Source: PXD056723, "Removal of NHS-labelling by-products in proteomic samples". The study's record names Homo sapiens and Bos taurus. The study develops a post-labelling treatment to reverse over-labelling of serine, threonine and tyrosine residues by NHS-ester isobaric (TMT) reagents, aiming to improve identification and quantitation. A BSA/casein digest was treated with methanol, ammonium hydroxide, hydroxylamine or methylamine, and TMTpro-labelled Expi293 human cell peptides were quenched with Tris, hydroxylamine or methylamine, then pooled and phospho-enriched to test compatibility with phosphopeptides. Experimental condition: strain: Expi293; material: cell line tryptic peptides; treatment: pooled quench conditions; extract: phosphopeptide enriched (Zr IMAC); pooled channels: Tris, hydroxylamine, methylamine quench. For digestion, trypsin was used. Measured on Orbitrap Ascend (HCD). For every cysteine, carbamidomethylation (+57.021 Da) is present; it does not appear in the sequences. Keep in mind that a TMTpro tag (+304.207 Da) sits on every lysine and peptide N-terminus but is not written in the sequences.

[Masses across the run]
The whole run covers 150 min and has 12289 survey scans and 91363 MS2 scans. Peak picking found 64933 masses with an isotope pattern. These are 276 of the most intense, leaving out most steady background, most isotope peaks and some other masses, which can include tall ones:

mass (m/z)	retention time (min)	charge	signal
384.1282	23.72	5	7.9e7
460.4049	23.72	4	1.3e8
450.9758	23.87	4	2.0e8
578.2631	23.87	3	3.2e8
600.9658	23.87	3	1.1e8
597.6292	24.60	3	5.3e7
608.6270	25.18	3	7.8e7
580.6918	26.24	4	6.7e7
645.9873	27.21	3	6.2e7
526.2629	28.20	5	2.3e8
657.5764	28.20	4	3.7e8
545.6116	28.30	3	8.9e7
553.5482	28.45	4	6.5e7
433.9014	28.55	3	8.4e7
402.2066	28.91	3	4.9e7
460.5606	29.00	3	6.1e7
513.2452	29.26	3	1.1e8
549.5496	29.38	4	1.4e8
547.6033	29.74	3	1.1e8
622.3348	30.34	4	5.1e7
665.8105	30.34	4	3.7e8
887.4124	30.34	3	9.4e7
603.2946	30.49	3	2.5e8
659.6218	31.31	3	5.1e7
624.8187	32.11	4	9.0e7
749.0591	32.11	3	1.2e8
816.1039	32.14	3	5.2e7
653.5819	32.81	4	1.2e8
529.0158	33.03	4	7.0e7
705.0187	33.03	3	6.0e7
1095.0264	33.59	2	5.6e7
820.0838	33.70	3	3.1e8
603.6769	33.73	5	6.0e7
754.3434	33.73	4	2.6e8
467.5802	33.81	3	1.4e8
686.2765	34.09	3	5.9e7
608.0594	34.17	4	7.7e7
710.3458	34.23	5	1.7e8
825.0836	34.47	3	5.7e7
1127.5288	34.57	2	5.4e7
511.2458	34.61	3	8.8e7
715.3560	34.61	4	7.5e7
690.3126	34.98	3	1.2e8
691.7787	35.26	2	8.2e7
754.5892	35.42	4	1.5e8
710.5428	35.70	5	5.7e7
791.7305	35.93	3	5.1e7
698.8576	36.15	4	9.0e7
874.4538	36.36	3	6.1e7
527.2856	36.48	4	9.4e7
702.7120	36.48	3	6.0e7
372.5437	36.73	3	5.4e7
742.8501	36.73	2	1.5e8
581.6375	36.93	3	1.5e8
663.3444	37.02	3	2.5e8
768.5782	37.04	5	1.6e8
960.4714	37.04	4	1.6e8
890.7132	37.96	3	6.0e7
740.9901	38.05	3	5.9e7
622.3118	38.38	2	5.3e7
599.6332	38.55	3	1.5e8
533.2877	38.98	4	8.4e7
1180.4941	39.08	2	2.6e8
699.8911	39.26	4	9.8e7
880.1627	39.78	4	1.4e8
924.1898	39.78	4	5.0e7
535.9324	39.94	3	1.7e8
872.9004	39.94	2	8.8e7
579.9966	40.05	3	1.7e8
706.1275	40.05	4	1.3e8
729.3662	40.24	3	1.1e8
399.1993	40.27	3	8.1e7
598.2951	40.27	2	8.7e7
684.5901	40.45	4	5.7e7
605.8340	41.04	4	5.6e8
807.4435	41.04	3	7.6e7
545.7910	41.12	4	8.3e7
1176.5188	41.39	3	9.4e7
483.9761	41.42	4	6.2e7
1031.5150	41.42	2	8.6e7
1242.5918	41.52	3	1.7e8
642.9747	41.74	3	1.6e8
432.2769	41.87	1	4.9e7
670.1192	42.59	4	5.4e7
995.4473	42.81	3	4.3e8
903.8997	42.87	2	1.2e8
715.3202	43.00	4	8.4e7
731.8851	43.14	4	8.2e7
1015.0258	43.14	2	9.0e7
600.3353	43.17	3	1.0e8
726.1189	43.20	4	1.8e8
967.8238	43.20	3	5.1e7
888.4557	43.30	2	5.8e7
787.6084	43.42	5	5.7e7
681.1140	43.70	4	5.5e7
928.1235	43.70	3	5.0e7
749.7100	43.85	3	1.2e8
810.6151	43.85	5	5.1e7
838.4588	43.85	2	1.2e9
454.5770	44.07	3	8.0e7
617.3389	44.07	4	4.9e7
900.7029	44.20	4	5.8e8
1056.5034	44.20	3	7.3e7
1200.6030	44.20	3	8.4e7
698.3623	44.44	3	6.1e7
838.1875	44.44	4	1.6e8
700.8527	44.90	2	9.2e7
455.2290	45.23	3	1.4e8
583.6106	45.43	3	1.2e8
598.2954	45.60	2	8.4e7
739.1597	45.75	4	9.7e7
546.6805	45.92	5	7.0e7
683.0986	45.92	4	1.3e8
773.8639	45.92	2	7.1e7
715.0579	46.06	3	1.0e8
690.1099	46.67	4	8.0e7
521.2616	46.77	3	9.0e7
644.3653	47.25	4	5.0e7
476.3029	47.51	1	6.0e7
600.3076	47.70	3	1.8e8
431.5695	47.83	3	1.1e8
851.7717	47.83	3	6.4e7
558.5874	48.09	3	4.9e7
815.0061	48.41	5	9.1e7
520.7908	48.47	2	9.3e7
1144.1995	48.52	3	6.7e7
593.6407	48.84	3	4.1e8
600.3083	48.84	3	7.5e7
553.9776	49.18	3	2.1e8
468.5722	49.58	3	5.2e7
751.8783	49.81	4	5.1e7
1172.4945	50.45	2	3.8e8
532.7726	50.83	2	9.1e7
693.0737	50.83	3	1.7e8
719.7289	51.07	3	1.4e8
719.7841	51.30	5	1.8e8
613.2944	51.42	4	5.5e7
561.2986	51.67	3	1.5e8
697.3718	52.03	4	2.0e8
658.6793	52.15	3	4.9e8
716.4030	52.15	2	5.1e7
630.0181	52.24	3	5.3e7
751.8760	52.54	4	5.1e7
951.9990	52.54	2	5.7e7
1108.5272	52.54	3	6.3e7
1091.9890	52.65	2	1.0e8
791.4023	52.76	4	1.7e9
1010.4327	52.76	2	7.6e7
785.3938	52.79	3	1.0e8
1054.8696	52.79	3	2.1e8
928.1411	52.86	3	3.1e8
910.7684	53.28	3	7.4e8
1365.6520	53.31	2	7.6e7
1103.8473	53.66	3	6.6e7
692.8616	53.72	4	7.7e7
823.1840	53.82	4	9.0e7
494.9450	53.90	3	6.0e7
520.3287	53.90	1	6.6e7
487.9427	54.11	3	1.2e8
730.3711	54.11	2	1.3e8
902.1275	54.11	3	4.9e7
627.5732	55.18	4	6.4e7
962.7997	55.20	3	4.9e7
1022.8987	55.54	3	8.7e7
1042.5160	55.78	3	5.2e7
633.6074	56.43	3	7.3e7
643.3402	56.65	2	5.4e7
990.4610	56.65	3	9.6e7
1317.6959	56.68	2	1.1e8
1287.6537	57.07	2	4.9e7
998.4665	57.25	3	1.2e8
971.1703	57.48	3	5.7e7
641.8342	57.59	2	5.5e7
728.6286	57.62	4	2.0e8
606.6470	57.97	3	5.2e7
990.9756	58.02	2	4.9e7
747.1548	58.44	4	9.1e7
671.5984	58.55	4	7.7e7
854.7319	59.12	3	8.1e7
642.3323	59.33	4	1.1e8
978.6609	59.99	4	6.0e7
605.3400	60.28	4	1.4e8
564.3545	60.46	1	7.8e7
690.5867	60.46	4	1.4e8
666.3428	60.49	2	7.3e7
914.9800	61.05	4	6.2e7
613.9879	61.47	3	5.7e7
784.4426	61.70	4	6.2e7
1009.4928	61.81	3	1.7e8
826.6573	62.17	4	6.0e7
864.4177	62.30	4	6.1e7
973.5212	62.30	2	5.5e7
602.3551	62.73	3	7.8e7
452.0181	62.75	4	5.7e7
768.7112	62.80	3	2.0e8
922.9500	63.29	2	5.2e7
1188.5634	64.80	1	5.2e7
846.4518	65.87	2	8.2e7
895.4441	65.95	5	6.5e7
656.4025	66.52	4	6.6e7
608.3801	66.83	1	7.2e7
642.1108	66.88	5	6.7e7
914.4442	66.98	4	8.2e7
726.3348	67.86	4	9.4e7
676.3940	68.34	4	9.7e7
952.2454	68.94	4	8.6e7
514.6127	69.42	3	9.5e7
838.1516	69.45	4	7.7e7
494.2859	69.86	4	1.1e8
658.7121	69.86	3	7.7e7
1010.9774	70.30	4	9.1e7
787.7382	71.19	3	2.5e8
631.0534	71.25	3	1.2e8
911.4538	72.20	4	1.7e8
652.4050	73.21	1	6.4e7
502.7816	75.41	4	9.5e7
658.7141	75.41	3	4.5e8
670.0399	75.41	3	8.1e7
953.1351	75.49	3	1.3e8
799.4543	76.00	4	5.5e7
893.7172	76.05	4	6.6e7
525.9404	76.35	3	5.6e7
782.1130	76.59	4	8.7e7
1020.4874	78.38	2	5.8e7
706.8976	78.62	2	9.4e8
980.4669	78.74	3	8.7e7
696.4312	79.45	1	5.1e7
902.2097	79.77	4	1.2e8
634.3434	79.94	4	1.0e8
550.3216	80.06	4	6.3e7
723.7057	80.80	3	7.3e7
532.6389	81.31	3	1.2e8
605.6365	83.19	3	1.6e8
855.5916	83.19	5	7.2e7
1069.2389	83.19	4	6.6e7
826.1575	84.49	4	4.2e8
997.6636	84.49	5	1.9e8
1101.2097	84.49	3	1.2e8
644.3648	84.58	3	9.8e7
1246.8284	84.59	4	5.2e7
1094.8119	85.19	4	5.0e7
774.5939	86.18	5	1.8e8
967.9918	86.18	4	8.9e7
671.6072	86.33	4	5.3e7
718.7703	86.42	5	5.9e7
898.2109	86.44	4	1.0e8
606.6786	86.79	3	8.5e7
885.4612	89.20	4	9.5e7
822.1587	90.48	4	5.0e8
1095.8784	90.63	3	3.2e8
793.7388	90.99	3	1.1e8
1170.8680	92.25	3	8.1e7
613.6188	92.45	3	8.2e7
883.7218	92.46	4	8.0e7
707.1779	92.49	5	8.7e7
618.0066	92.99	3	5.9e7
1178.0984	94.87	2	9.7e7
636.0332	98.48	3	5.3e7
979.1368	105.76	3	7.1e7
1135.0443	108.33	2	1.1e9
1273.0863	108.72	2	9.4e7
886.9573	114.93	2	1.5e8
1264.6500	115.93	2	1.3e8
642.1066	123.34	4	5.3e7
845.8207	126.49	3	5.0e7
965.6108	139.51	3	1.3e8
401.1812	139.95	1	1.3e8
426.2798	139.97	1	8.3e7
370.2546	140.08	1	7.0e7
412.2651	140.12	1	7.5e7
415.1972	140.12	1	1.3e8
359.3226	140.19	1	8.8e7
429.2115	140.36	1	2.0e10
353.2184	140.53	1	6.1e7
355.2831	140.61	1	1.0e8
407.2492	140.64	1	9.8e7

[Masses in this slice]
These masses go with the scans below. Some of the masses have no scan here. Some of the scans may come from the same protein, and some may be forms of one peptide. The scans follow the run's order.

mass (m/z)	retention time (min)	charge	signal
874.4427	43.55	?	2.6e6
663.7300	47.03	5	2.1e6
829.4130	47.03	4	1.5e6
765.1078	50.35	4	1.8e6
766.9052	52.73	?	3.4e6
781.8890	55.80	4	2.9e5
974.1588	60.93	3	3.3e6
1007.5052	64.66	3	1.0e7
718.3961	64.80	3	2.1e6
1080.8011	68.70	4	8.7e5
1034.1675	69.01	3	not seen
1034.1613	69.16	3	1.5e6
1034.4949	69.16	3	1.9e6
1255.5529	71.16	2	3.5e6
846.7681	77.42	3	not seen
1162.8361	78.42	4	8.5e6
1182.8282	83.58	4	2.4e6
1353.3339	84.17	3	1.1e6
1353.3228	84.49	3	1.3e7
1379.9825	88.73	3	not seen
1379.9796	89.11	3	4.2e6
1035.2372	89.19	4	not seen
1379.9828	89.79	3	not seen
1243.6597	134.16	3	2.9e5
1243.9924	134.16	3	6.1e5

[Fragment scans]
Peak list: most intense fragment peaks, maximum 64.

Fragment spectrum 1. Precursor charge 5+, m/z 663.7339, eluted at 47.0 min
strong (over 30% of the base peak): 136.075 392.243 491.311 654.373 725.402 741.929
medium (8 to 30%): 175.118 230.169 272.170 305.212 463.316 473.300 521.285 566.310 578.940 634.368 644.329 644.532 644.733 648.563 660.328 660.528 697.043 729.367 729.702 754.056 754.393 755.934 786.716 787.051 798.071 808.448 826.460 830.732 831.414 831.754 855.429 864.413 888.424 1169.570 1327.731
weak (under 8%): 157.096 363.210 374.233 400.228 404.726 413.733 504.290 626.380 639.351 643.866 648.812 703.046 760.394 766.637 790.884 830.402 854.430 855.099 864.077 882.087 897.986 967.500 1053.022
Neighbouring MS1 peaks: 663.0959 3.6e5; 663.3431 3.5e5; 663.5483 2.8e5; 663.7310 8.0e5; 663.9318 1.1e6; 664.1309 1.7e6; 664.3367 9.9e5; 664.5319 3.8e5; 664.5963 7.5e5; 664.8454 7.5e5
Interpretation: SVYATMGDHENRS[Phospho]PVKEPVEQPR 0.99
Peak labels:
136.075	imm. Y
175.118	y1+
272.170	y2+
305.212	intact tag
392.243	b1+
400.228	y3+
463.316	a2+
473.300	b2-H2O+
491.311	b2+
626.380	a3+
643.866	y8++
654.373	b3+
660.328	precursor-NH3^5
660.528	precursor-NH3^5 M+1
729.367	y15+++
729.702	y15+++ M+1
741.929	y10++
786.716	y17+++
787.051	y17+++ M+1
808.448	b5-H2O+
826.460	b5+
830.402	y18+++
830.732	y18+++ M+1
854.430	y7+

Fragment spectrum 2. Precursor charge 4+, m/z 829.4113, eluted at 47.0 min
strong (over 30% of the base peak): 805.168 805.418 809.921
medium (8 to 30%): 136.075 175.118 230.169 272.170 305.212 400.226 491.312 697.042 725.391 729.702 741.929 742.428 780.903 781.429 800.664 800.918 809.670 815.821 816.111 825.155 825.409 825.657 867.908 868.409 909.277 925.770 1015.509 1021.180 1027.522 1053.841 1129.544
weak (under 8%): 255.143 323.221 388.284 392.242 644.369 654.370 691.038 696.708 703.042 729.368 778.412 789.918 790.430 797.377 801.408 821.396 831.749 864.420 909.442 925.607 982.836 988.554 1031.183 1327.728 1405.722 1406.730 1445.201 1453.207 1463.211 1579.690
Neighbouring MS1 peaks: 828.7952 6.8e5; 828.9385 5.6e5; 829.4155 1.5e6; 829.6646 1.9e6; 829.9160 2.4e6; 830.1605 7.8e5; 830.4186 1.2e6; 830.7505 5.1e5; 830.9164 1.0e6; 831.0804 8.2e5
Same neutral mass as scan 1, in a different charge state and at about the same time. Recurring here: scan 1's b1+, b2+, b3+, y1+, y2+, y3+, y10++ and y15+++.
Interpretation: SVYATMGDHENRS[Phospho]PVKEPVEQPR 0.90
Peak labels:
136.075	imm. Y
175.118	y1+
255.143	y2-NH3+
272.170	y2+
305.212	intact tag
392.242	b1+
400.226	y3+
491.312	b2+
654.370	b3+
725.391	y6+
729.368	y15+++
729.702	y15+++ M+1
741.929	y10++
742.428	y10++ M+1
825.155	precursor-NH3++++
825.409	precursor-NH3++++ M+1
825.657	precursor-NH3++++ M+2
867.908	b13-H3PO4++
868.409	b13-H3PO4++ M+1
1129.544	b8+

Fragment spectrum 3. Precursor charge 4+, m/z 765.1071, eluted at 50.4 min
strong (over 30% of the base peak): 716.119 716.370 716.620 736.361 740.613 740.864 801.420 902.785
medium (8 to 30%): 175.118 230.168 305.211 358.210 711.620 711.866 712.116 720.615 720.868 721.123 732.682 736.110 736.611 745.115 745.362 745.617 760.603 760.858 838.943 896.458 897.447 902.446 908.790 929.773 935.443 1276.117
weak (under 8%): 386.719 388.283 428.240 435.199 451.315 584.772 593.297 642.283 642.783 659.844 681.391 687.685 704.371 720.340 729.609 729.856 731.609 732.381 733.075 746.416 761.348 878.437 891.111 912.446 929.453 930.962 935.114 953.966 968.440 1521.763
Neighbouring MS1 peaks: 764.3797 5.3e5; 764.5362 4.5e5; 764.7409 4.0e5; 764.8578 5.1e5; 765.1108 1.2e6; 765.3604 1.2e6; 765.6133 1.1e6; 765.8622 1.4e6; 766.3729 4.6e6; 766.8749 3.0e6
Interpretation: ARNS[Phospho]GTQS[Phospho]DGEEKQPGLVMER 0.80 / ARNS[Phospho]GT[Phospho]QSDGEEKQPGLVMER 0.20
Peak labels (top candidate):
175.118	y1+
305.211	intact tag
358.210	b4-H3PO4++
386.719	b5-H3PO4++
435.199	y3+
584.772	b8-H3PO4++
642.283	b9-H3PO4++
642.783	b9-H3PO4++ M+1
681.391	y9++
704.371	y6+
740.613	precursor-H3PO4++++
740.864	precursor-H3PO4++++ M+1
760.603	precursor-H2O++++
760.858	precursor-NH3++++
801.420	y7+
838.943	y12++
896.458	y13++
912.446	y8-NH3+
930.962	y14-H3PO4++

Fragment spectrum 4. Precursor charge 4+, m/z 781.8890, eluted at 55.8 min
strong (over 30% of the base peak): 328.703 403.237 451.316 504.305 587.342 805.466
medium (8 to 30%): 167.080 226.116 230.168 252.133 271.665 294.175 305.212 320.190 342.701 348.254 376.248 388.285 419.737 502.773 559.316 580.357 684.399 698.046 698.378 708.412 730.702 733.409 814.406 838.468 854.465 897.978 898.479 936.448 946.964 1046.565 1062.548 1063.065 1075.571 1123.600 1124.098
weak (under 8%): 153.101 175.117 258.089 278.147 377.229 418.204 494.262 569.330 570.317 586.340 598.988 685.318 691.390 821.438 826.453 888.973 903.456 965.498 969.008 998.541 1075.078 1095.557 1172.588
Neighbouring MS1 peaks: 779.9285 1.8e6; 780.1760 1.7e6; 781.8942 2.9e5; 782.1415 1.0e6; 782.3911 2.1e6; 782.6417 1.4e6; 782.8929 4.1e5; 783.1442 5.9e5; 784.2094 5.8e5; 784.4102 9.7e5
Interpretation: VLQCQEEELTQMVSTM[Oxidation]SDGWK as its M+1 isotope 0.20 / MQAEDPGDRPDLESIIALCEEK 0.15 / VLQCQEEELTQM[Oxidation]VSTMSDGWK as its M+1 isotope 0.05
Peak labels (top candidate):
305.212	intact tag
451.316	y1+
805.466	b4+
1062.548	b6+

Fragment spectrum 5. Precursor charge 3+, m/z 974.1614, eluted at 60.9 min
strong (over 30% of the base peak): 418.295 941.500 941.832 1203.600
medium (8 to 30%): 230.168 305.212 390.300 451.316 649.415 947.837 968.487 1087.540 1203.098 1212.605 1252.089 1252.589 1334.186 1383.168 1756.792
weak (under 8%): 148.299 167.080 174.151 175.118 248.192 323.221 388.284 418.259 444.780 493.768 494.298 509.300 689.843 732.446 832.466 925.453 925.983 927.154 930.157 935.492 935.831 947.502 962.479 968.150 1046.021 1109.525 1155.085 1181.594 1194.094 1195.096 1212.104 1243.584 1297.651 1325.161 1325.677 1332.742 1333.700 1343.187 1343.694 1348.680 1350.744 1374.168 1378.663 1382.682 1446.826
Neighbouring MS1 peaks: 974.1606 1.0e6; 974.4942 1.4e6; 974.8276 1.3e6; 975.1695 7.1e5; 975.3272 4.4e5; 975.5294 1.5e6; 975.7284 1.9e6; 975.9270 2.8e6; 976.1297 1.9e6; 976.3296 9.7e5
Interpretation: IPSTENSSQEISVEERT[Phospho]PTK 0.98
Peak labels:
305.212	intact tag
390.300	a1+
418.295	b1+
444.780	y5-H3PO4++
451.316	y1+
493.768	y5++
509.300	y6-H3PO4++
649.415	y3+
732.446	y4-H3PO4+
832.466	b5+
941.500	precursor-H3PO4+++
941.832	precursor-H3PO4+++ M+1
968.150	precursor-H2O+++
968.487	precursor-NH3+++
1046.021	b16++
1087.540	b17-H3PO4++
1109.525	y16++
1203.098	y19-H3PO4++
1203.600	y19-H3PO4++ M+1
1243.584	y19-NH3++
1252.089	y19++
1252.589	y19++ M+1
1325.677	y8-H2O+
1332.742	y9-H3PO4+

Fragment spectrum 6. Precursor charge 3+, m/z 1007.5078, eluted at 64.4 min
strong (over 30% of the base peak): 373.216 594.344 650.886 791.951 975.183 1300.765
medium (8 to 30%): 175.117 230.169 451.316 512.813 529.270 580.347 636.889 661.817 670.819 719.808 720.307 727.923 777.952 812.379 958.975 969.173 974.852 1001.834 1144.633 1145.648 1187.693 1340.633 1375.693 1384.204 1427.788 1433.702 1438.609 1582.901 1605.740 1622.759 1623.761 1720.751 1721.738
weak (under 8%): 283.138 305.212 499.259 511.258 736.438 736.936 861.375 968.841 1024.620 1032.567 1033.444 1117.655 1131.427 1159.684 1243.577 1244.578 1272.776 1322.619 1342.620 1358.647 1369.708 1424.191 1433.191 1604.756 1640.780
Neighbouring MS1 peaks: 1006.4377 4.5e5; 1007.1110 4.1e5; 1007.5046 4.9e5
Interpretation: TGKEYIPGQPPLSQSSDSS[Phospho]PTR 0.75 / TGKEYIPGQPPLSQSSDS[Phospho]SPTR 0.10
Peak labels (top candidate):
175.117	y1+
283.138	internal-PGQ
305.212	intact tag
373.216	y3+
512.813	b4++
529.270	y5-H3PO4+
594.344	b5++
650.886	b6++
670.819	y13-H3PO4++
719.808	y13++
720.307	y13++ M+1
727.923	b8++
791.951	b9++
974.852	precursor-H3PO4+++
1001.834	precursor-NH3+++
1024.620	b4+
1033.444	y10-H3PO4+
1131.427	y10+
1243.577	y12-H3PO4+
1244.578	y12-H3PO4+ M+1
1272.776	a6+
1300.765	b6+
1340.633	y13-H3PO4+
1438.609	y13+
1582.901	b9+
1622.759	y16-H3PO4+
1623.761	y16-H3PO4+ M+1
1720.751	y16+

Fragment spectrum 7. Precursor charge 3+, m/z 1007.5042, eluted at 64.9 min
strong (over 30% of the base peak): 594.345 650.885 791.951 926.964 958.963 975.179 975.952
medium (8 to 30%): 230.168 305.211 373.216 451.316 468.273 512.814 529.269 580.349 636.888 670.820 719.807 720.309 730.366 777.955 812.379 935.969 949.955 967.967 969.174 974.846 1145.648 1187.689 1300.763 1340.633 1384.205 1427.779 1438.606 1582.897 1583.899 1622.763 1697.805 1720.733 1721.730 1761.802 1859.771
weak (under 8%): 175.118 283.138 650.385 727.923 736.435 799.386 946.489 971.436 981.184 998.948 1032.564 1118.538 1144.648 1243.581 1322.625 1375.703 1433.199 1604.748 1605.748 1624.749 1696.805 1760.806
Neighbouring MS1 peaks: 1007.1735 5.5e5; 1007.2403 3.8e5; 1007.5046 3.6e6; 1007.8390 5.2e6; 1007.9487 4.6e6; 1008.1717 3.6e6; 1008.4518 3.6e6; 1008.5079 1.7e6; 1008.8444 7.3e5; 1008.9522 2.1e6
Interpretation: TGKEYIPGQPPLSQSSDSS[Phospho]PTR 0.70 / TGKEYIPGQPPLSQSSDS[Phospho]SPTR 0.15
Peak labels (top candidate):
175.118	y1+
283.138	internal-PGQ
305.211	intact tag
373.216	y3+
512.814	b4++
529.269	y5-H3PO4+
594.345	b5++
650.885	b6++
670.820	y13-H3PO4++
719.807	y13++
720.309	y13++ M+1
727.923	b8++
791.951	b9++
949.955	y18-H3PO4++
974.846	precursor-H3PO4+++
975.179	precursor-H3PO4+++ M+1
998.948	y18++
1187.689	b5+
1243.581	y12-H3PO4+
1300.763	b6+
1340.633	y13-H3PO4+
1438.606	y13+
1582.897	b9+
1583.899	b9+ M+1
1622.763	y16-H3PO4+
1720.733	y16+
1721.730	y16+ M+1

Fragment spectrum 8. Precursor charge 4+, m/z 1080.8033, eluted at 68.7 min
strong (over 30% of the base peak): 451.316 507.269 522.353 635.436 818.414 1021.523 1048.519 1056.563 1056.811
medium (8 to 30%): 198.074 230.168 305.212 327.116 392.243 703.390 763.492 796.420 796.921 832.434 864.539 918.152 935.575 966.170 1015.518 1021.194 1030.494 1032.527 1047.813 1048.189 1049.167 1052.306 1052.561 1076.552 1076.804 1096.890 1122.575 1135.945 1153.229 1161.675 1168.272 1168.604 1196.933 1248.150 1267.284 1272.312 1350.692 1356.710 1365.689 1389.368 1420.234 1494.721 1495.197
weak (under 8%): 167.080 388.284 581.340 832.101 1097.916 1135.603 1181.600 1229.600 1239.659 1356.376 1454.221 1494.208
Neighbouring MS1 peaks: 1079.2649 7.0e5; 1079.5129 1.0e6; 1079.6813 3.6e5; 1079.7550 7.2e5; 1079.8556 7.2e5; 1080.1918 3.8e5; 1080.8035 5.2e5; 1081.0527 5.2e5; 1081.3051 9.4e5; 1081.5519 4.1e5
Interpretation: SDPVDPDKEPEKEDVSASGPS[Phospho]PEATQLAK 0.65 / SDPVDPDKEPEKEDVS[Phospho]ASGPSPEATQLAK 0.20 / SDPVDPDKEPEKEDVSAS[Phospho]GPSPEATQLAK 0.15
Peak labels (top candidate):
305.212	intact tag
392.243	b1+
451.316	y1+
507.269	b2+
522.353	y2+
581.340	y8++
635.436	y3+
703.390	b4+
763.492	y4+
796.420	b9++
796.921	b9++ M+1
818.414	b5+
832.101	b14+++
864.539	y5+
935.575	y6+
1030.494	b7+
1076.552	precursor-NH3++++
1076.804	precursor-NH3++++ M+1
1161.675	y8+
1168.272	y24+++
1168.604	y24+++ M+1

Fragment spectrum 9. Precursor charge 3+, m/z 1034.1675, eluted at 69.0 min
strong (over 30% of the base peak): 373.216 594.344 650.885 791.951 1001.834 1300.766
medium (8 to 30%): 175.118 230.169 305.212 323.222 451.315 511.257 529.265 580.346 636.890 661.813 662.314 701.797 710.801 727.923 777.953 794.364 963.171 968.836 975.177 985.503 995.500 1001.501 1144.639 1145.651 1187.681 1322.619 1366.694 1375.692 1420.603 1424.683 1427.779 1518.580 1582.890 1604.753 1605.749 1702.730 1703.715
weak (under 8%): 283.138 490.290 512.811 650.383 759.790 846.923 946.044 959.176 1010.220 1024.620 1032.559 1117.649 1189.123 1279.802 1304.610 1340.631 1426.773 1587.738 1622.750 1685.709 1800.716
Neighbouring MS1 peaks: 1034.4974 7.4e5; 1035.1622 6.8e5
Interpretation: TGKEYIPGQPPLSQS[Phospho]SDSS[Phospho]PTR 0.30 / TGKEYIPGQPPLSQSS[Phospho]DSS[Phospho]PTR 0.25 / TGKEYIPGQPPLS[Phospho]QSSDSS[Phospho]PTR 0.20
Peak labels (top candidate):
175.118	y1+
283.138	internal-PGQ
305.212	intact tag
373.216	y3+
512.811	b4++
529.265	y5-H3PO4+
594.344	b5++
650.885	b6++
710.801	y13-H3PO4++
727.923	b8++
759.790	y13++
791.951	b9++
1001.501	precursor-H3PO4+++
1001.834	precursor-H3PO4+++ M+1
1024.620	b4+
1187.681	b5+
1300.766	b6+
1420.603	y13-H3PO4+
1518.580	y13+
1582.890	b9+
1702.730	y16-H3PO4+
1800.716	y16+

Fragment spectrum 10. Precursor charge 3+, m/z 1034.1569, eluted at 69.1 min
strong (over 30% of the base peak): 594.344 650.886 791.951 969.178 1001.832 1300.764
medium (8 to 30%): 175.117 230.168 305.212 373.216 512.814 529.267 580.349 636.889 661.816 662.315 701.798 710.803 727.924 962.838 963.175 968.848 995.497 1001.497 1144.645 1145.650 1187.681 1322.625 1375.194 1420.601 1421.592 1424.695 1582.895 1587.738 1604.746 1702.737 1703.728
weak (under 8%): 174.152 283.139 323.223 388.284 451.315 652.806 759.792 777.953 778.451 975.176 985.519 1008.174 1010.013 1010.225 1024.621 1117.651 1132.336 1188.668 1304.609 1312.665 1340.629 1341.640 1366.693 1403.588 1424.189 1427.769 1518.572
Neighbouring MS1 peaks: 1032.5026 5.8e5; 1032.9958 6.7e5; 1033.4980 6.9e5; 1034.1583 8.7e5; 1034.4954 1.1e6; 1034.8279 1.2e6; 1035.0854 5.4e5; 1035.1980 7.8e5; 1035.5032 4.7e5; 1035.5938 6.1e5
Interpretation: TGKEYIPGQPPLSQS[Phospho]SDSS[Phospho]PTR 0.25 / TGKEYIPGQPPLSQSS[Phospho]DSS[Phospho]PTR 0.20 / TGKEYIPGQPPLS[Phospho]QSSDSS[Phospho]PTR 0.15 / TGKEYIPGQPPLSQS[Phospho]S[Phospho]DSSPTR 0.05
Peak labels (top candidate):
175.117	y1+
283.139	internal-PGQ
305.212	intact tag
373.216	y3+
512.814	b4++
529.267	y5-H3PO4+
594.344	b5++
650.886	b6++
710.803	y13-H3PO4++
727.924	b8++
759.792	y13++
791.951	b9++
1001.497	precursor-H3PO4+++
1001.832	precursor-H3PO4+++ M+1
1024.621	b4+
1187.681	b5+
1300.764	b6+
1420.601	y13-H3PO4+
1518.572	y13+
1582.895	b9+
1702.737	y16-H3PO4+
1703.728	y16-H3PO4+ M+1

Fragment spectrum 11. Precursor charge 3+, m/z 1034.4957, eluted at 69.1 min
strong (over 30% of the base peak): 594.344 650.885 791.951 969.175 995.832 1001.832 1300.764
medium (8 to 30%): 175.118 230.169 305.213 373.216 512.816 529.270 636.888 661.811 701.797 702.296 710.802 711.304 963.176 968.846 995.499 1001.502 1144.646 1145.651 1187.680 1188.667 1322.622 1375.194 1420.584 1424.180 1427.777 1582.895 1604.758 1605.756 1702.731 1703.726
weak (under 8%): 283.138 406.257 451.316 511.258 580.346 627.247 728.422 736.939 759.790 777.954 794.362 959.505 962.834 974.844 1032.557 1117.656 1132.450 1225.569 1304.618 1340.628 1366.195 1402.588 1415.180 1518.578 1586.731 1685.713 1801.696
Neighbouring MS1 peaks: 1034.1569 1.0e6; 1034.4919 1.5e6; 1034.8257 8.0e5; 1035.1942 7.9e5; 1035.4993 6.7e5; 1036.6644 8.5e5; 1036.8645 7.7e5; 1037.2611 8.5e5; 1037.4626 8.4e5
Interpretation: TGKEYIPGQPPLSQS[Phospho]SDSS[Phospho]PTR as its M+1 isotope 0.30 / TGKEYIPGQPPLSQSS[Phospho]DSS[Phospho]PTR as its M+1 isotope 0.25 / TGKEYIPGQPPLS[Phospho]QSSDSS[Phospho]PTR as its M+1 isotope 0.20 / TGKEYIPGQPPLSQS[Phospho]SDS[Phospho]SPTR as its M+1 isotope 0.05
Peak labels (top candidate):
175.118	y1+
283.138	internal-PGQ
305.213	intact tag
373.216	y3+
406.257	b1+
512.816	b4++
529.270	y5-H3PO4+
594.344	b5++
627.247	y5+
650.885	b6++
710.802	y13-H3PO4++
711.304	y13-H3PO4++ M+1
759.790	y13++
791.951	b9++
1001.502	precursor-H3PO4+++
1001.832	precursor-H3PO4+++ M+1
1187.680	b5+
1300.764	b6+
1518.578	y13+
1582.895	b9+
1702.731	y16-H3PO4+
1703.726	y16-H3PO4+ M+1

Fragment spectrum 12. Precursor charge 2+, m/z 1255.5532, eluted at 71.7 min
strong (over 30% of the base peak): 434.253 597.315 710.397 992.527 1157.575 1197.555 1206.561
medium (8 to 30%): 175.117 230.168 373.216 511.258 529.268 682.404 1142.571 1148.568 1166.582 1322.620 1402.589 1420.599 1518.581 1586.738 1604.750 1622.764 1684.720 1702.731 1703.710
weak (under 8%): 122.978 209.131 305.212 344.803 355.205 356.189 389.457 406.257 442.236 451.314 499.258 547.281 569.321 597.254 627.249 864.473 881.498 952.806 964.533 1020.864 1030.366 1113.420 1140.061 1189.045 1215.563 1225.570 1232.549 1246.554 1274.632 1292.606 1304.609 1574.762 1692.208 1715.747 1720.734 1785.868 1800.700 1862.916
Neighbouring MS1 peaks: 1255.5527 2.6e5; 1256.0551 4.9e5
Interpretation: EYIPGQPPLS[Phospho]QSSDSS[Phospho]PTR 0.35 / EYIPGQPPLSQS[Phospho]SDSS[Phospho]PTR 0.30 / EYIPGQPPLSQSS[Phospho]DSS[Phospho]PTR 0.25
Peak labels (top candidate):
175.117	y1+
305.212	intact tag
355.205	y3-H2O+
356.189	y3-NH3+
373.216	y3+
406.257	a1+
434.253	b1+
442.236	y4-H3PO4+
529.268	y5-H3PO4+
569.321	a2+
597.315	b2+
627.249	y5+
682.404	a3+
710.397	b3+
864.473	b5+
964.533	a6+
992.527	b6+
1113.420	y10-H3PO4+
1206.561	precursor-H3PO4++
1246.554	precursor-H2O++
1420.599	y13-H3PO4+
1518.581	y13+
1702.731	y16-H3PO4+
1785.868	b14-H3PO4+
1800.700	y16+

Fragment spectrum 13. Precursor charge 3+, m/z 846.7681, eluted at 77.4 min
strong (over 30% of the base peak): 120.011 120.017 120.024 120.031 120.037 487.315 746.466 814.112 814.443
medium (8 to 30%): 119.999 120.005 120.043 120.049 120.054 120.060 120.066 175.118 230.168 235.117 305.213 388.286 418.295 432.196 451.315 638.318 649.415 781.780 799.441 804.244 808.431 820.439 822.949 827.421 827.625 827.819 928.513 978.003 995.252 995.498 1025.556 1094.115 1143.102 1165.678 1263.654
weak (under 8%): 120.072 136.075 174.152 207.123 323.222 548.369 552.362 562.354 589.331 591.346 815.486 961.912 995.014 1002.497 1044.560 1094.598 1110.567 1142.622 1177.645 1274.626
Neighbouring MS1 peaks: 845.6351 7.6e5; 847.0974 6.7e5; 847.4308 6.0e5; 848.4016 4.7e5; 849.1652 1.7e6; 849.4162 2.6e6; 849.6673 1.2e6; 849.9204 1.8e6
Interpretation: LS[Phospho]PPVASGGIPHQS[Phospho]PPTK 0.90
Peak labels:
305.213	intact tag
418.295	b1+
451.315	y1+
487.315	b2-H3PO4+
552.362	y2+
589.331	y8-H3PO4++
638.318	y8++
649.415	y3+
746.466	y4+
814.112	precursor-H3PO4+++
814.443	precursor-H3PO4+++ M+1
815.486	y5-H3PO4+
928.513	y16-H3PO4++
995.498	b17-H3PO4++
1165.678	b10-H3PO4+
1177.645	y8-H3PO4+
1263.654	b10+

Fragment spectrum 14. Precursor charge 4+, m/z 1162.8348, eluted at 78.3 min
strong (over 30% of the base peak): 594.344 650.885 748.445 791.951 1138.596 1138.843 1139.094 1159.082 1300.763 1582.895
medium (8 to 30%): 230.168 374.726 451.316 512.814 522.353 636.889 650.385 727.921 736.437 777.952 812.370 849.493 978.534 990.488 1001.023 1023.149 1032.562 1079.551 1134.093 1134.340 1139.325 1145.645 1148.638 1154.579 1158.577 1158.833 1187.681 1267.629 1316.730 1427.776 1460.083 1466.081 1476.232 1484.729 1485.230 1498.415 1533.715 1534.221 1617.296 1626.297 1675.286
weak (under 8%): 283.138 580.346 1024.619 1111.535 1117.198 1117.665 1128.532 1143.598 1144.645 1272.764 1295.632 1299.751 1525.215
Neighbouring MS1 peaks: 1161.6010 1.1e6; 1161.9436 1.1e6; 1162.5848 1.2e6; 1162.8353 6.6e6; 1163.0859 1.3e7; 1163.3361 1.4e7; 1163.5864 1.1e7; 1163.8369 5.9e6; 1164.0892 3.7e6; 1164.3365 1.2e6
Interpretation: TGKEYIPGQPPLSQSSDSS[Phospho]PTRNSEPAGLETPEAK 0.45 / TGKEYIPGQPPLS[Phospho]QSSDSSPTRNSEPAGLETPEAK 0.10 / TGKEYIPGQPPLSQSS[Phospho]DSSPTRNSEPAGLETPEAK 0.10 / TGKEYIPGQPPLSQS[Phospho]SDSSPTRNSEPAGLETPEAK 0.10
Peak labels (top candidate):
283.138	internal-PGQ
374.726	y4++
451.316	y1+
512.814	b4++
522.353	y2+
594.344	b5++
650.885	b6++
727.921	b8++
748.445	y4+
791.951	b9++
849.493	y5+
978.534	y6+
1001.023	y16++
1024.619	b4+
1111.535	b25+++
1148.638	y8+
1158.577	precursor-NH3++++
1158.833	precursor-NH3++++ M+1
1159.082	precursor-NH3++++ M+2
1187.681	b5+
1272.764	a6+
1300.763	b6+
1316.730	y10+
1484.729	y26-H3PO4++
1485.230	y26-H3PO4++ M+1
1525.215	y26-NH3++
1533.715	y26++
1534.221	y26++ M+1
1582.895	b9+

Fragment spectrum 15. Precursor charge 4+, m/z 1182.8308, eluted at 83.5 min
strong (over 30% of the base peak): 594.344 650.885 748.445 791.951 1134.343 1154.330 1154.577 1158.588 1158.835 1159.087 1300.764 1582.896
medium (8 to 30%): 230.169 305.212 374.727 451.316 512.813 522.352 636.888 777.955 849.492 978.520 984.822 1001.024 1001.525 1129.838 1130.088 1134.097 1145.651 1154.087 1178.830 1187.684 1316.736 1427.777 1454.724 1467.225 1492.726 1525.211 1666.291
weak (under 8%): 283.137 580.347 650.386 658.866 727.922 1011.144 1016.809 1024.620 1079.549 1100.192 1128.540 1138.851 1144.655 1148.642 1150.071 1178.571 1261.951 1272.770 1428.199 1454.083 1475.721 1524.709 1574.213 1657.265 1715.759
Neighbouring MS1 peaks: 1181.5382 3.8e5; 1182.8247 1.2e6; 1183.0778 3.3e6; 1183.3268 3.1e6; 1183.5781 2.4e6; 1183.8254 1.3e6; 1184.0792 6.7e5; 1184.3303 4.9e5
Interpretation: TGKEYIPGQPPLS[Phospho]QSSDSS[Phospho]PTRNSEPAGLETPEAK 0.20 / TGKEYIPGQPPLSQSS[Phospho]DSS[Phospho]PTRNSEPAGLETPEAK 0.15 / TGKEYIPGQPPLSQS[Phospho]SDSS[Phospho]PTRNSEPAGLETPEAK 0.15 / TGKEYIPGQPPLSQSSDS[Phospho]S[Phospho]PTRNSEPAGLETPEAK 0.15
Peak labels (top candidate):
283.137	internal-PGQ
305.212	intact tag
374.727	y4++
451.316	y1+
512.813	b4++
522.352	y2+
594.344	b5++
650.885	b6++
658.866	y10++
727.922	b8++
748.445	y4+
791.951	b9++
849.492	y5+
1001.024	y16++
1001.525	y16++ M+1
1024.620	b4+
1148.642	y8+
1178.571	precursor-NH3++++
1178.830	precursor-NH3++++ M+1
1187.684	b5+
1272.770	a6+
1300.764	b6+
1316.736	y10+
1524.709	y26-H3PO4++
1525.211	y26-H3PO4++ M+1
1582.896	b9+

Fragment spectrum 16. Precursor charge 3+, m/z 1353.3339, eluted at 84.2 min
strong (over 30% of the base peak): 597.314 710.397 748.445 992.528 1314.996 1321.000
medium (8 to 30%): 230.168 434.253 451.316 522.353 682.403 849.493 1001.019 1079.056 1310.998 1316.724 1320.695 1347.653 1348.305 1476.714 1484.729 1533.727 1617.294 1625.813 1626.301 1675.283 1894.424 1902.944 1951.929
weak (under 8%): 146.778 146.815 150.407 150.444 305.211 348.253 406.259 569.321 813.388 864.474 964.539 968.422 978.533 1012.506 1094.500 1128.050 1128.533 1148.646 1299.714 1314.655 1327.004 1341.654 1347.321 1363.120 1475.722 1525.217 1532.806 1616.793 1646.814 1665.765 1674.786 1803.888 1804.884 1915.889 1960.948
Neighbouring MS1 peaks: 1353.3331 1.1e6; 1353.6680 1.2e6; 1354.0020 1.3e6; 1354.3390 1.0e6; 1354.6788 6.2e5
Interpretation: EYIPGQPPLSQSSDSS[Phospho]PTRNSEPAGLETPEAK 0.85 / EYIPGQPPLSQSSDS[Phospho]SPTRNSEPAGLETPEAK 0.10
Peak labels (top candidate):
305.211	intact tag
406.259	a1+
434.253	b1+
451.316	y1+
522.353	y2+
569.321	a2+
597.314	b2+
682.403	a3+
710.397	b3+
748.445	y4+
849.493	y5+
864.474	b5+
964.539	a6+
978.533	y6+
992.528	b6+
1001.019	y16++
1079.056	y18-H3PO4++
1148.646	y8+
1299.714	b9+
1316.724	y10+
1347.321	precursor-H2O+++
1347.653	precursor-NH3+++
1484.729	y26-H3PO4++
1525.217	y26-NH3++
1532.806	y12+
1533.727	y26++
1665.765	y29-H2O++
1674.786	y29++
1675.283	y29++ M+1
1803.888	b14+
1804.884	b14+ M+1

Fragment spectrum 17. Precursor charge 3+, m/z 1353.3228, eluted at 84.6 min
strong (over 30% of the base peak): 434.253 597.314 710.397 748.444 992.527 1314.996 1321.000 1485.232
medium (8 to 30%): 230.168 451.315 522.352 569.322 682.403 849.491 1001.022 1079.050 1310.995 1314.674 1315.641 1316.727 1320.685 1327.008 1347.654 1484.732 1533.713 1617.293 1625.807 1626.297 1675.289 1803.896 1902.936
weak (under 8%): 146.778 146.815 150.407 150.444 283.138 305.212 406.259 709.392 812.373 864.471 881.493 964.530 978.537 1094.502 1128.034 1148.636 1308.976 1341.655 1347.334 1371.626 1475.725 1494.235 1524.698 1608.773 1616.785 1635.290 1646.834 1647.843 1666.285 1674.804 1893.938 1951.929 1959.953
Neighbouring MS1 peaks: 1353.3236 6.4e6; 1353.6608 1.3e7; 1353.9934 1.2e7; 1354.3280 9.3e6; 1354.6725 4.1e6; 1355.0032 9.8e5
Same precursor as scan 16 and at about the same time. Recurring here: scan 16's y2+, y4+, y5+, y6+, y8+, y10+, y16++ and y26++.
Interpretation: EYIPGQPPLSQSSDSS[Phospho]PTRNSEPAGLETPEAK 0.85 / EYIPGQPPLSQSSDS[Phospho]SPTRNSEPAGLETPEAK 0.10
Peak labels (top candidate):
283.138	internal-PGQ
305.212	intact tag
406.259	a1+
434.253	b1+
451.315	y1+
522.352	y2+
569.322	a2+
597.314	b2+
682.403	a3+
710.397	b3+
748.444	y4+
849.491	y5+
864.471	b5+
964.530	a6+
978.537	y6+
992.527	b6+
1001.022	y16++
1079.050	y18-H3PO4++
1128.034	y18++
1148.636	y8+
1316.727	y10+
1347.654	precursor-NH3+++
1371.626	b22++
1484.732	y26-H3PO4++
1485.232	y26-H3PO4++ M+1
1533.713	y26++
1625.807	y29-H3PO4++
1626.297	y29-H3PO4++ M+1
1646.834	y13+
1647.843	y13+ M+1
1803.896	b14+
1959.953	b16-H3PO4+

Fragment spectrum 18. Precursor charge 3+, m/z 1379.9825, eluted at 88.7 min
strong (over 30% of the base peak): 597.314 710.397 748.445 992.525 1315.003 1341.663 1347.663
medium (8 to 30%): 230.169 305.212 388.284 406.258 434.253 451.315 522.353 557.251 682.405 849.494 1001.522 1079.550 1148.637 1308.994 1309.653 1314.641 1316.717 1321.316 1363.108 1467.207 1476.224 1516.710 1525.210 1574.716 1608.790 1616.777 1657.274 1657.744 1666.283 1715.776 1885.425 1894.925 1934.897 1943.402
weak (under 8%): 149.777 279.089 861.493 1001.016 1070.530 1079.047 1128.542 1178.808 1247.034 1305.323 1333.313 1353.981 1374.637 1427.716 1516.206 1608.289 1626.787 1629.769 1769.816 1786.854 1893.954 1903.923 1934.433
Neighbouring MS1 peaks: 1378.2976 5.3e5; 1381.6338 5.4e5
Interpretation: EYIPGQPPLS[Phospho]QSSDSS[Phospho]PTRNSEPAGLETPEAK 0.25 / EYIPGQPPLSQSS[Phospho]DSS[Phospho]PTRNSEPAGLETPEAK 0.20 / EYIPGQPPLSQS[Phospho]SDSS[Phospho]PTRNSEPAGLETPEAK 0.20 / EYIPGQPPLS[Phospho]QSSDS[Phospho]SPTRNSEPAGLETPEAK 0.05
Peak labels (top candidate):
305.212	intact tag
406.258	a1+
434.253	b1+
451.315	y1+
522.353	y2+
597.314	b2+
682.405	a3+
710.397	b3+
748.445	y4+
849.494	y5+
992.525	b6+
1001.016	y16++
1079.047	y18-H3PO4++
1079.550	y18-H3PO4++ M+1
1148.637	y8+
1316.717	y10+
1657.744	y28-NH3++

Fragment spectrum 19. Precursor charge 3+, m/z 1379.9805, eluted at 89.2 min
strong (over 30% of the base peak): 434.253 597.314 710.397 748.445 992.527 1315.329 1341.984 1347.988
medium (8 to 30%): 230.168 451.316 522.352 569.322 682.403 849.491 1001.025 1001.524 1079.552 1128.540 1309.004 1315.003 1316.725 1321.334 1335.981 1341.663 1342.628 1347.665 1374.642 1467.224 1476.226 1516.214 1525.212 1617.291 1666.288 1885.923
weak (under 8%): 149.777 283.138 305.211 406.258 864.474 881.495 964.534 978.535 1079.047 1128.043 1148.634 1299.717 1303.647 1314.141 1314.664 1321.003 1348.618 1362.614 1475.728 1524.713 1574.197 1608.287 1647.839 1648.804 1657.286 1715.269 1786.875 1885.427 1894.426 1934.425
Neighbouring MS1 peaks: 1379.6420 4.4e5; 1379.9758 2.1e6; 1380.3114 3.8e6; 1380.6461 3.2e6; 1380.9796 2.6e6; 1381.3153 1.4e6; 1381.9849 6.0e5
Interpretation: EYIPGQPPLS[Phospho]QSSDSS[Phospho]PTRNSEPAGLETPEAK 0.30 / EYIPGQPPLSQS[Phospho]SDSS[Phospho]PTRNSEPAGLETPEAK 0.25 / EYIPGQPPLSQSS[Phospho]DSS[Phospho]PTRNSEPAGLETPEAK 0.20 / EYIPGQPPLS[Phospho]QSSDS[Phospho]SPTRNSEPAGLETPEAK 0.05
Peak labels (top candidate):
283.138	internal-PGQ
305.211	intact tag
406.258	a1+
434.253	b1+
451.316	y1+
522.352	y2+
569.322	a2+
597.314	b2+
682.403	a3+
710.397	b3+
748.445	y4+
849.491	y5+
864.474	b5+
964.534	a6+
978.535	y6+
992.527	b6+
1001.025	y16++
1001.524	y16++ M+1
1079.047	y18-H3PO4++
1079.552	y18-H3PO4++ M+1
1128.043	y18++
1128.540	y18++ M+1
1148.634	y8+
1299.717	b9+
1316.725	y10+
1362.614	b22-H3PO4++
1524.713	y26-H3PO4++
1525.212	y26-H3PO4++ M+1

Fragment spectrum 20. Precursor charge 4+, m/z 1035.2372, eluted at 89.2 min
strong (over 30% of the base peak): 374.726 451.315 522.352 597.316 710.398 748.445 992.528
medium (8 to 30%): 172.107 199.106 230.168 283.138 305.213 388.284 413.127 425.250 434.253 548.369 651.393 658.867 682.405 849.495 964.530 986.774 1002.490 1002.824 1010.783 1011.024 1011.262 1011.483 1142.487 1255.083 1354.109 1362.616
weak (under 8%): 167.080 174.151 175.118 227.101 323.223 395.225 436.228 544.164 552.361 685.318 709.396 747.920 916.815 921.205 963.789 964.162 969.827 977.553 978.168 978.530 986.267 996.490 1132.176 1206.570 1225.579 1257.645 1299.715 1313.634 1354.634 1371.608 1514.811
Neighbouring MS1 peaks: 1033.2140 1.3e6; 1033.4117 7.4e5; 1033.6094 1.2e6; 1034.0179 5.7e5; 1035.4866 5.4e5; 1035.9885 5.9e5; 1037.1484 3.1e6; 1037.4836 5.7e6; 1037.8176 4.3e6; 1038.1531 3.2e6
Interpretation: EYIPGQPPLSQSSDS[Phospho]S[Phospho]PTRNSEPAGLETPEAK 0.15 / EYIPGQPPLSQSSDSS[Phospho]PTRNS[Phospho]EPAGLETPEAK 0.10 / EYIPGQPPLSQSS[Phospho]DSS[Phospho]PTRNSEPAGLETPEAK 0.10 / EYIPGQPPLSQS[Phospho]SDSS[Phospho]PTRNSEPAGLETPEAK 0.10
Peak labels (top candidate):
199.106	internal-PT
227.101	internal-EP
283.138	internal-PGQ
305.213	intact tag
374.726	y4++
395.225	internal-PPLS
425.250	y5++
434.253	b1+
451.315	y1+
522.352	y2+
597.316	b2+
651.393	y3+
658.867	y10++
682.405	a3+
685.318	internal-PTRNSE
710.398	b3+
748.445	y4+
849.495	y5+
964.530	a6+
978.530	y6+
992.528	b6+
1299.715	b9+
1362.616	b22-H3PO4++
1514.811	b11+

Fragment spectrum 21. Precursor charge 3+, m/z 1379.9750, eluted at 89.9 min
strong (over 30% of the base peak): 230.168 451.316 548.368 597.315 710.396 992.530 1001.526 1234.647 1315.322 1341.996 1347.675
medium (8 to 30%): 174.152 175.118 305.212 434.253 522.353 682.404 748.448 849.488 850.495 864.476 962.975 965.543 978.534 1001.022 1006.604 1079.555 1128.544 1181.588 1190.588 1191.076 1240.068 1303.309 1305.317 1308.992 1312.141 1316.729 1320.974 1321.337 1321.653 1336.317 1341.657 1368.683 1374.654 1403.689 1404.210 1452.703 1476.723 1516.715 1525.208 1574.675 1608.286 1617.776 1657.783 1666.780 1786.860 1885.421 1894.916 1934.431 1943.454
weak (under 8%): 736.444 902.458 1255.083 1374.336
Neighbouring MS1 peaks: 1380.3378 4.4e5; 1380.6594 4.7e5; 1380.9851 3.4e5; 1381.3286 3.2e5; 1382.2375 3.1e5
Interpretation: EYIPGQPPLSQSSDS[Phospho]S[Phospho]PTRNSEPAGLETPEAK 0.20 / EYIPGQPPLS[Phospho]QSSDSS[Phospho]PTRNSEPAGLETPEAK 0.15 / EYIPGQPPLSQSS[Phospho]DSS[Phospho]PTRNSEPAGLETPEAK 0.10 / EYIPGQPPLSQS[Phospho]SDSS[Phospho]PTRNSEPAGLETPEAK 0.10
Peak labels (top candidate):
305.212	intact tag
434.253	b1+
451.316	y1+
522.353	y2+
597.315	b2+
682.404	a3+
710.396	b3+
748.448	y4+
849.488	y5+
850.495	y5+ M+1
864.476	b5+
978.534	y6+
992.530	b6+
1001.022	y16++
1316.729	y10+
1786.860	b14-NH3+

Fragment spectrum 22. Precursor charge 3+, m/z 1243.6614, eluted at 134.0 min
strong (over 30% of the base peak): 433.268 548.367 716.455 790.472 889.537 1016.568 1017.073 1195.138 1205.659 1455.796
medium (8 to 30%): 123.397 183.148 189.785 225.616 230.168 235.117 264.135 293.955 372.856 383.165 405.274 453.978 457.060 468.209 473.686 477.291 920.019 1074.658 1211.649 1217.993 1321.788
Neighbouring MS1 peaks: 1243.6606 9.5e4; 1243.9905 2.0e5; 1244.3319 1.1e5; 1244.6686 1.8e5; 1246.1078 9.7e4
Interpretation: QPLFVPTTSGPST[Phospho]PPGLVLPHTEFQPAPK 0.30 / QPLFVPTTS[Phospho]GPSTPPGLVLPHTEFQPAPK 0.25 / QPLFVPTTSGPS[Phospho]TPPGLVLPHTEFQPAPK 0.15 / QPLFVPT[Phospho]TSGPSTPPGLVLPHTEFQPAPK 0.10
Peak labels (top candidate):
235.117	internal-PH
405.274	a1+
433.268	b1+
548.367	y2+
716.455	y4+
790.472	b4+
889.537	b5+
1016.568	y16++
1017.073	y16++ M+1
1205.659	b21-H3PO4++
1455.796	y10+

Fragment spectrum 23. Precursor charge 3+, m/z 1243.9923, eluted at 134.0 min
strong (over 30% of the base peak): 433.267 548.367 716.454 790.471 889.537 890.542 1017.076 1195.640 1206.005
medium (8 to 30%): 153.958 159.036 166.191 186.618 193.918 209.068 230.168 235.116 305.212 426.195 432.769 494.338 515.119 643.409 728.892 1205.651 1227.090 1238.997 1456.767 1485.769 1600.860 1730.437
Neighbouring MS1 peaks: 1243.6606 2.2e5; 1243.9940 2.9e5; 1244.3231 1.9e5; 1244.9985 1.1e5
Interpretation: QPLFVPT[Phospho]TSGPSTPPGLVLPHTEFQ[Deamidated]PAPK 0.65
Peak labels:
235.116	internal-PH
305.212	intact tag
433.267	b1+
548.367	y2+
643.409	b3+
716.454	y4+
728.892	y10++
790.471	b4+
889.537	b5+
1017.076	y16++
1205.651	y8-NH3+
1456.767	y10+
1600.860	y27++

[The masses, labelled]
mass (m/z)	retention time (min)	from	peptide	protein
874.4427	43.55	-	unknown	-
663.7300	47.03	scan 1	SVYATMGDHENRS[Phospho]PVKEPVEQPR	SPEN
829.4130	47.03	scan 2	SVYATMGDHENRS[Phospho]PVKEPVEQPR	SPEN
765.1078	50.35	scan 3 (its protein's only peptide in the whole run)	ARNS[Phospho]GTQS[Phospho]DGEEKQPGLVMER (site uncertain)	LLGL2 (rests on one peptide)
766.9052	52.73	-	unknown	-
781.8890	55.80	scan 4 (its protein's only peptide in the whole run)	VLQCQEEELTQMVSTM[Oxidation]SDGWK as its M+1 isotope (only a guess)	KCTD2 (or a close relative), if the peptide is right (rests on one peptide)
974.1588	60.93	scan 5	IPSTENSSQEISVEERT[Phospho]PTK	SPEN
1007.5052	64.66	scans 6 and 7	TGKEYIPGQPPLSQSSDSS[Phospho]PTR (site uncertain)	EPRS1
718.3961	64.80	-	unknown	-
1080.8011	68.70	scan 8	SDPVDPDKEPEKEDVSASGPS[Phospho]PEATQLAK (site uncertain)	SPEN
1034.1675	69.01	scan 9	TGKEYIPGQPPLSQS[Phospho]SDSS[Phospho]PTR (only a guess)	EPRS1, if the peptide is right
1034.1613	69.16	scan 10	TGKEYIPGQPPLSQS[Phospho]SDSS[Phospho]PTR (only a guess)	EPRS1, if the peptide is right
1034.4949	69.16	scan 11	TGKEYIPGQPPLSQS[Phospho]SDSS[Phospho]PTR as its M+1 isotope (only a guess)	EPRS1, if the peptide is right
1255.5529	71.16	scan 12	EYIPGQPPLS[Phospho]QSSDSS[Phospho]PTR (site uncertain)	EPRS1
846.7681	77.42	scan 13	LS[Phospho]PPVASGGIPHQS[Phospho]PPTK	SPEN
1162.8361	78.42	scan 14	TGKEYIPGQPPLSQSSDSS[Phospho]PTRNSEPAGLETPEAK (only a guess)	EPRS1, if the peptide is right
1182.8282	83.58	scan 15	TGKEYIPGQPPLS[Phospho]QSSDSS[Phospho]PTRNSEPAGLETPEAK (only a guess)	EPRS1, if the peptide is right
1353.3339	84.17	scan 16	EYIPGQPPLSQSSDSS[Phospho]PTRNSEPAGLETPEAK (site uncertain)	EPRS1
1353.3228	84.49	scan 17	EYIPGQPPLSQSSDSS[Phospho]PTRNSEPAGLETPEAK (site uncertain)	EPRS1
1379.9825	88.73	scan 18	EYIPGQPPLS[Phospho]QSSDSS[Phospho]PTRNSEPAGLETPEAK (only a guess)	EPRS1, if the peptide is right
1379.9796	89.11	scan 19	EYIPGQPPLS[Phospho]QSSDSS[Phospho]PTRNSEPAGLETPEAK (site uncertain)	EPRS1
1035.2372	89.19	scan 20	EYIPGQPPLSQSSDS[Phospho]S[Phospho]PTRNSEPAGLETPEAK (only a guess)	EPRS1, if the peptide is right
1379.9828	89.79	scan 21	EYIPGQPPLSQSSDS[Phospho]S[Phospho]PTRNSEPAGLETPEAK (only a guess)	EPRS1, if the peptide is right
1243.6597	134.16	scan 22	QPLFVPTTSGPST[Phospho]PPGLVLPHTEFQPAPK (only a guess)	SPEN, if the peptide is right
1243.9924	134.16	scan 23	QPLFVPT[Phospho]TSGPSTPPGLVLPHTEFQ[Deamidated]PAPK (uncertain)	SPEN, if the peptide is right

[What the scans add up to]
- Scans 1, 2, 5, 8 and 13: 4 peptides of Msx2-interacting protein (SPEN, Q96T58). These scans cover residues 1906-1928, 2139-2167, 2405-2424 and 2480-2497 of its 3664 residues. Scans 22 and 23 may belong here too.
- Scans 6, 7, 12, 16, 17 and 19: 3 peptides of Bifunctional glutamate/proline--tRNA ligase (EPRS1, P07814). These scans cover residues 868-902 of its 1512 residues. Scans 9, 10, 11, 14, 15, 18, 20 and 21 may belong here too.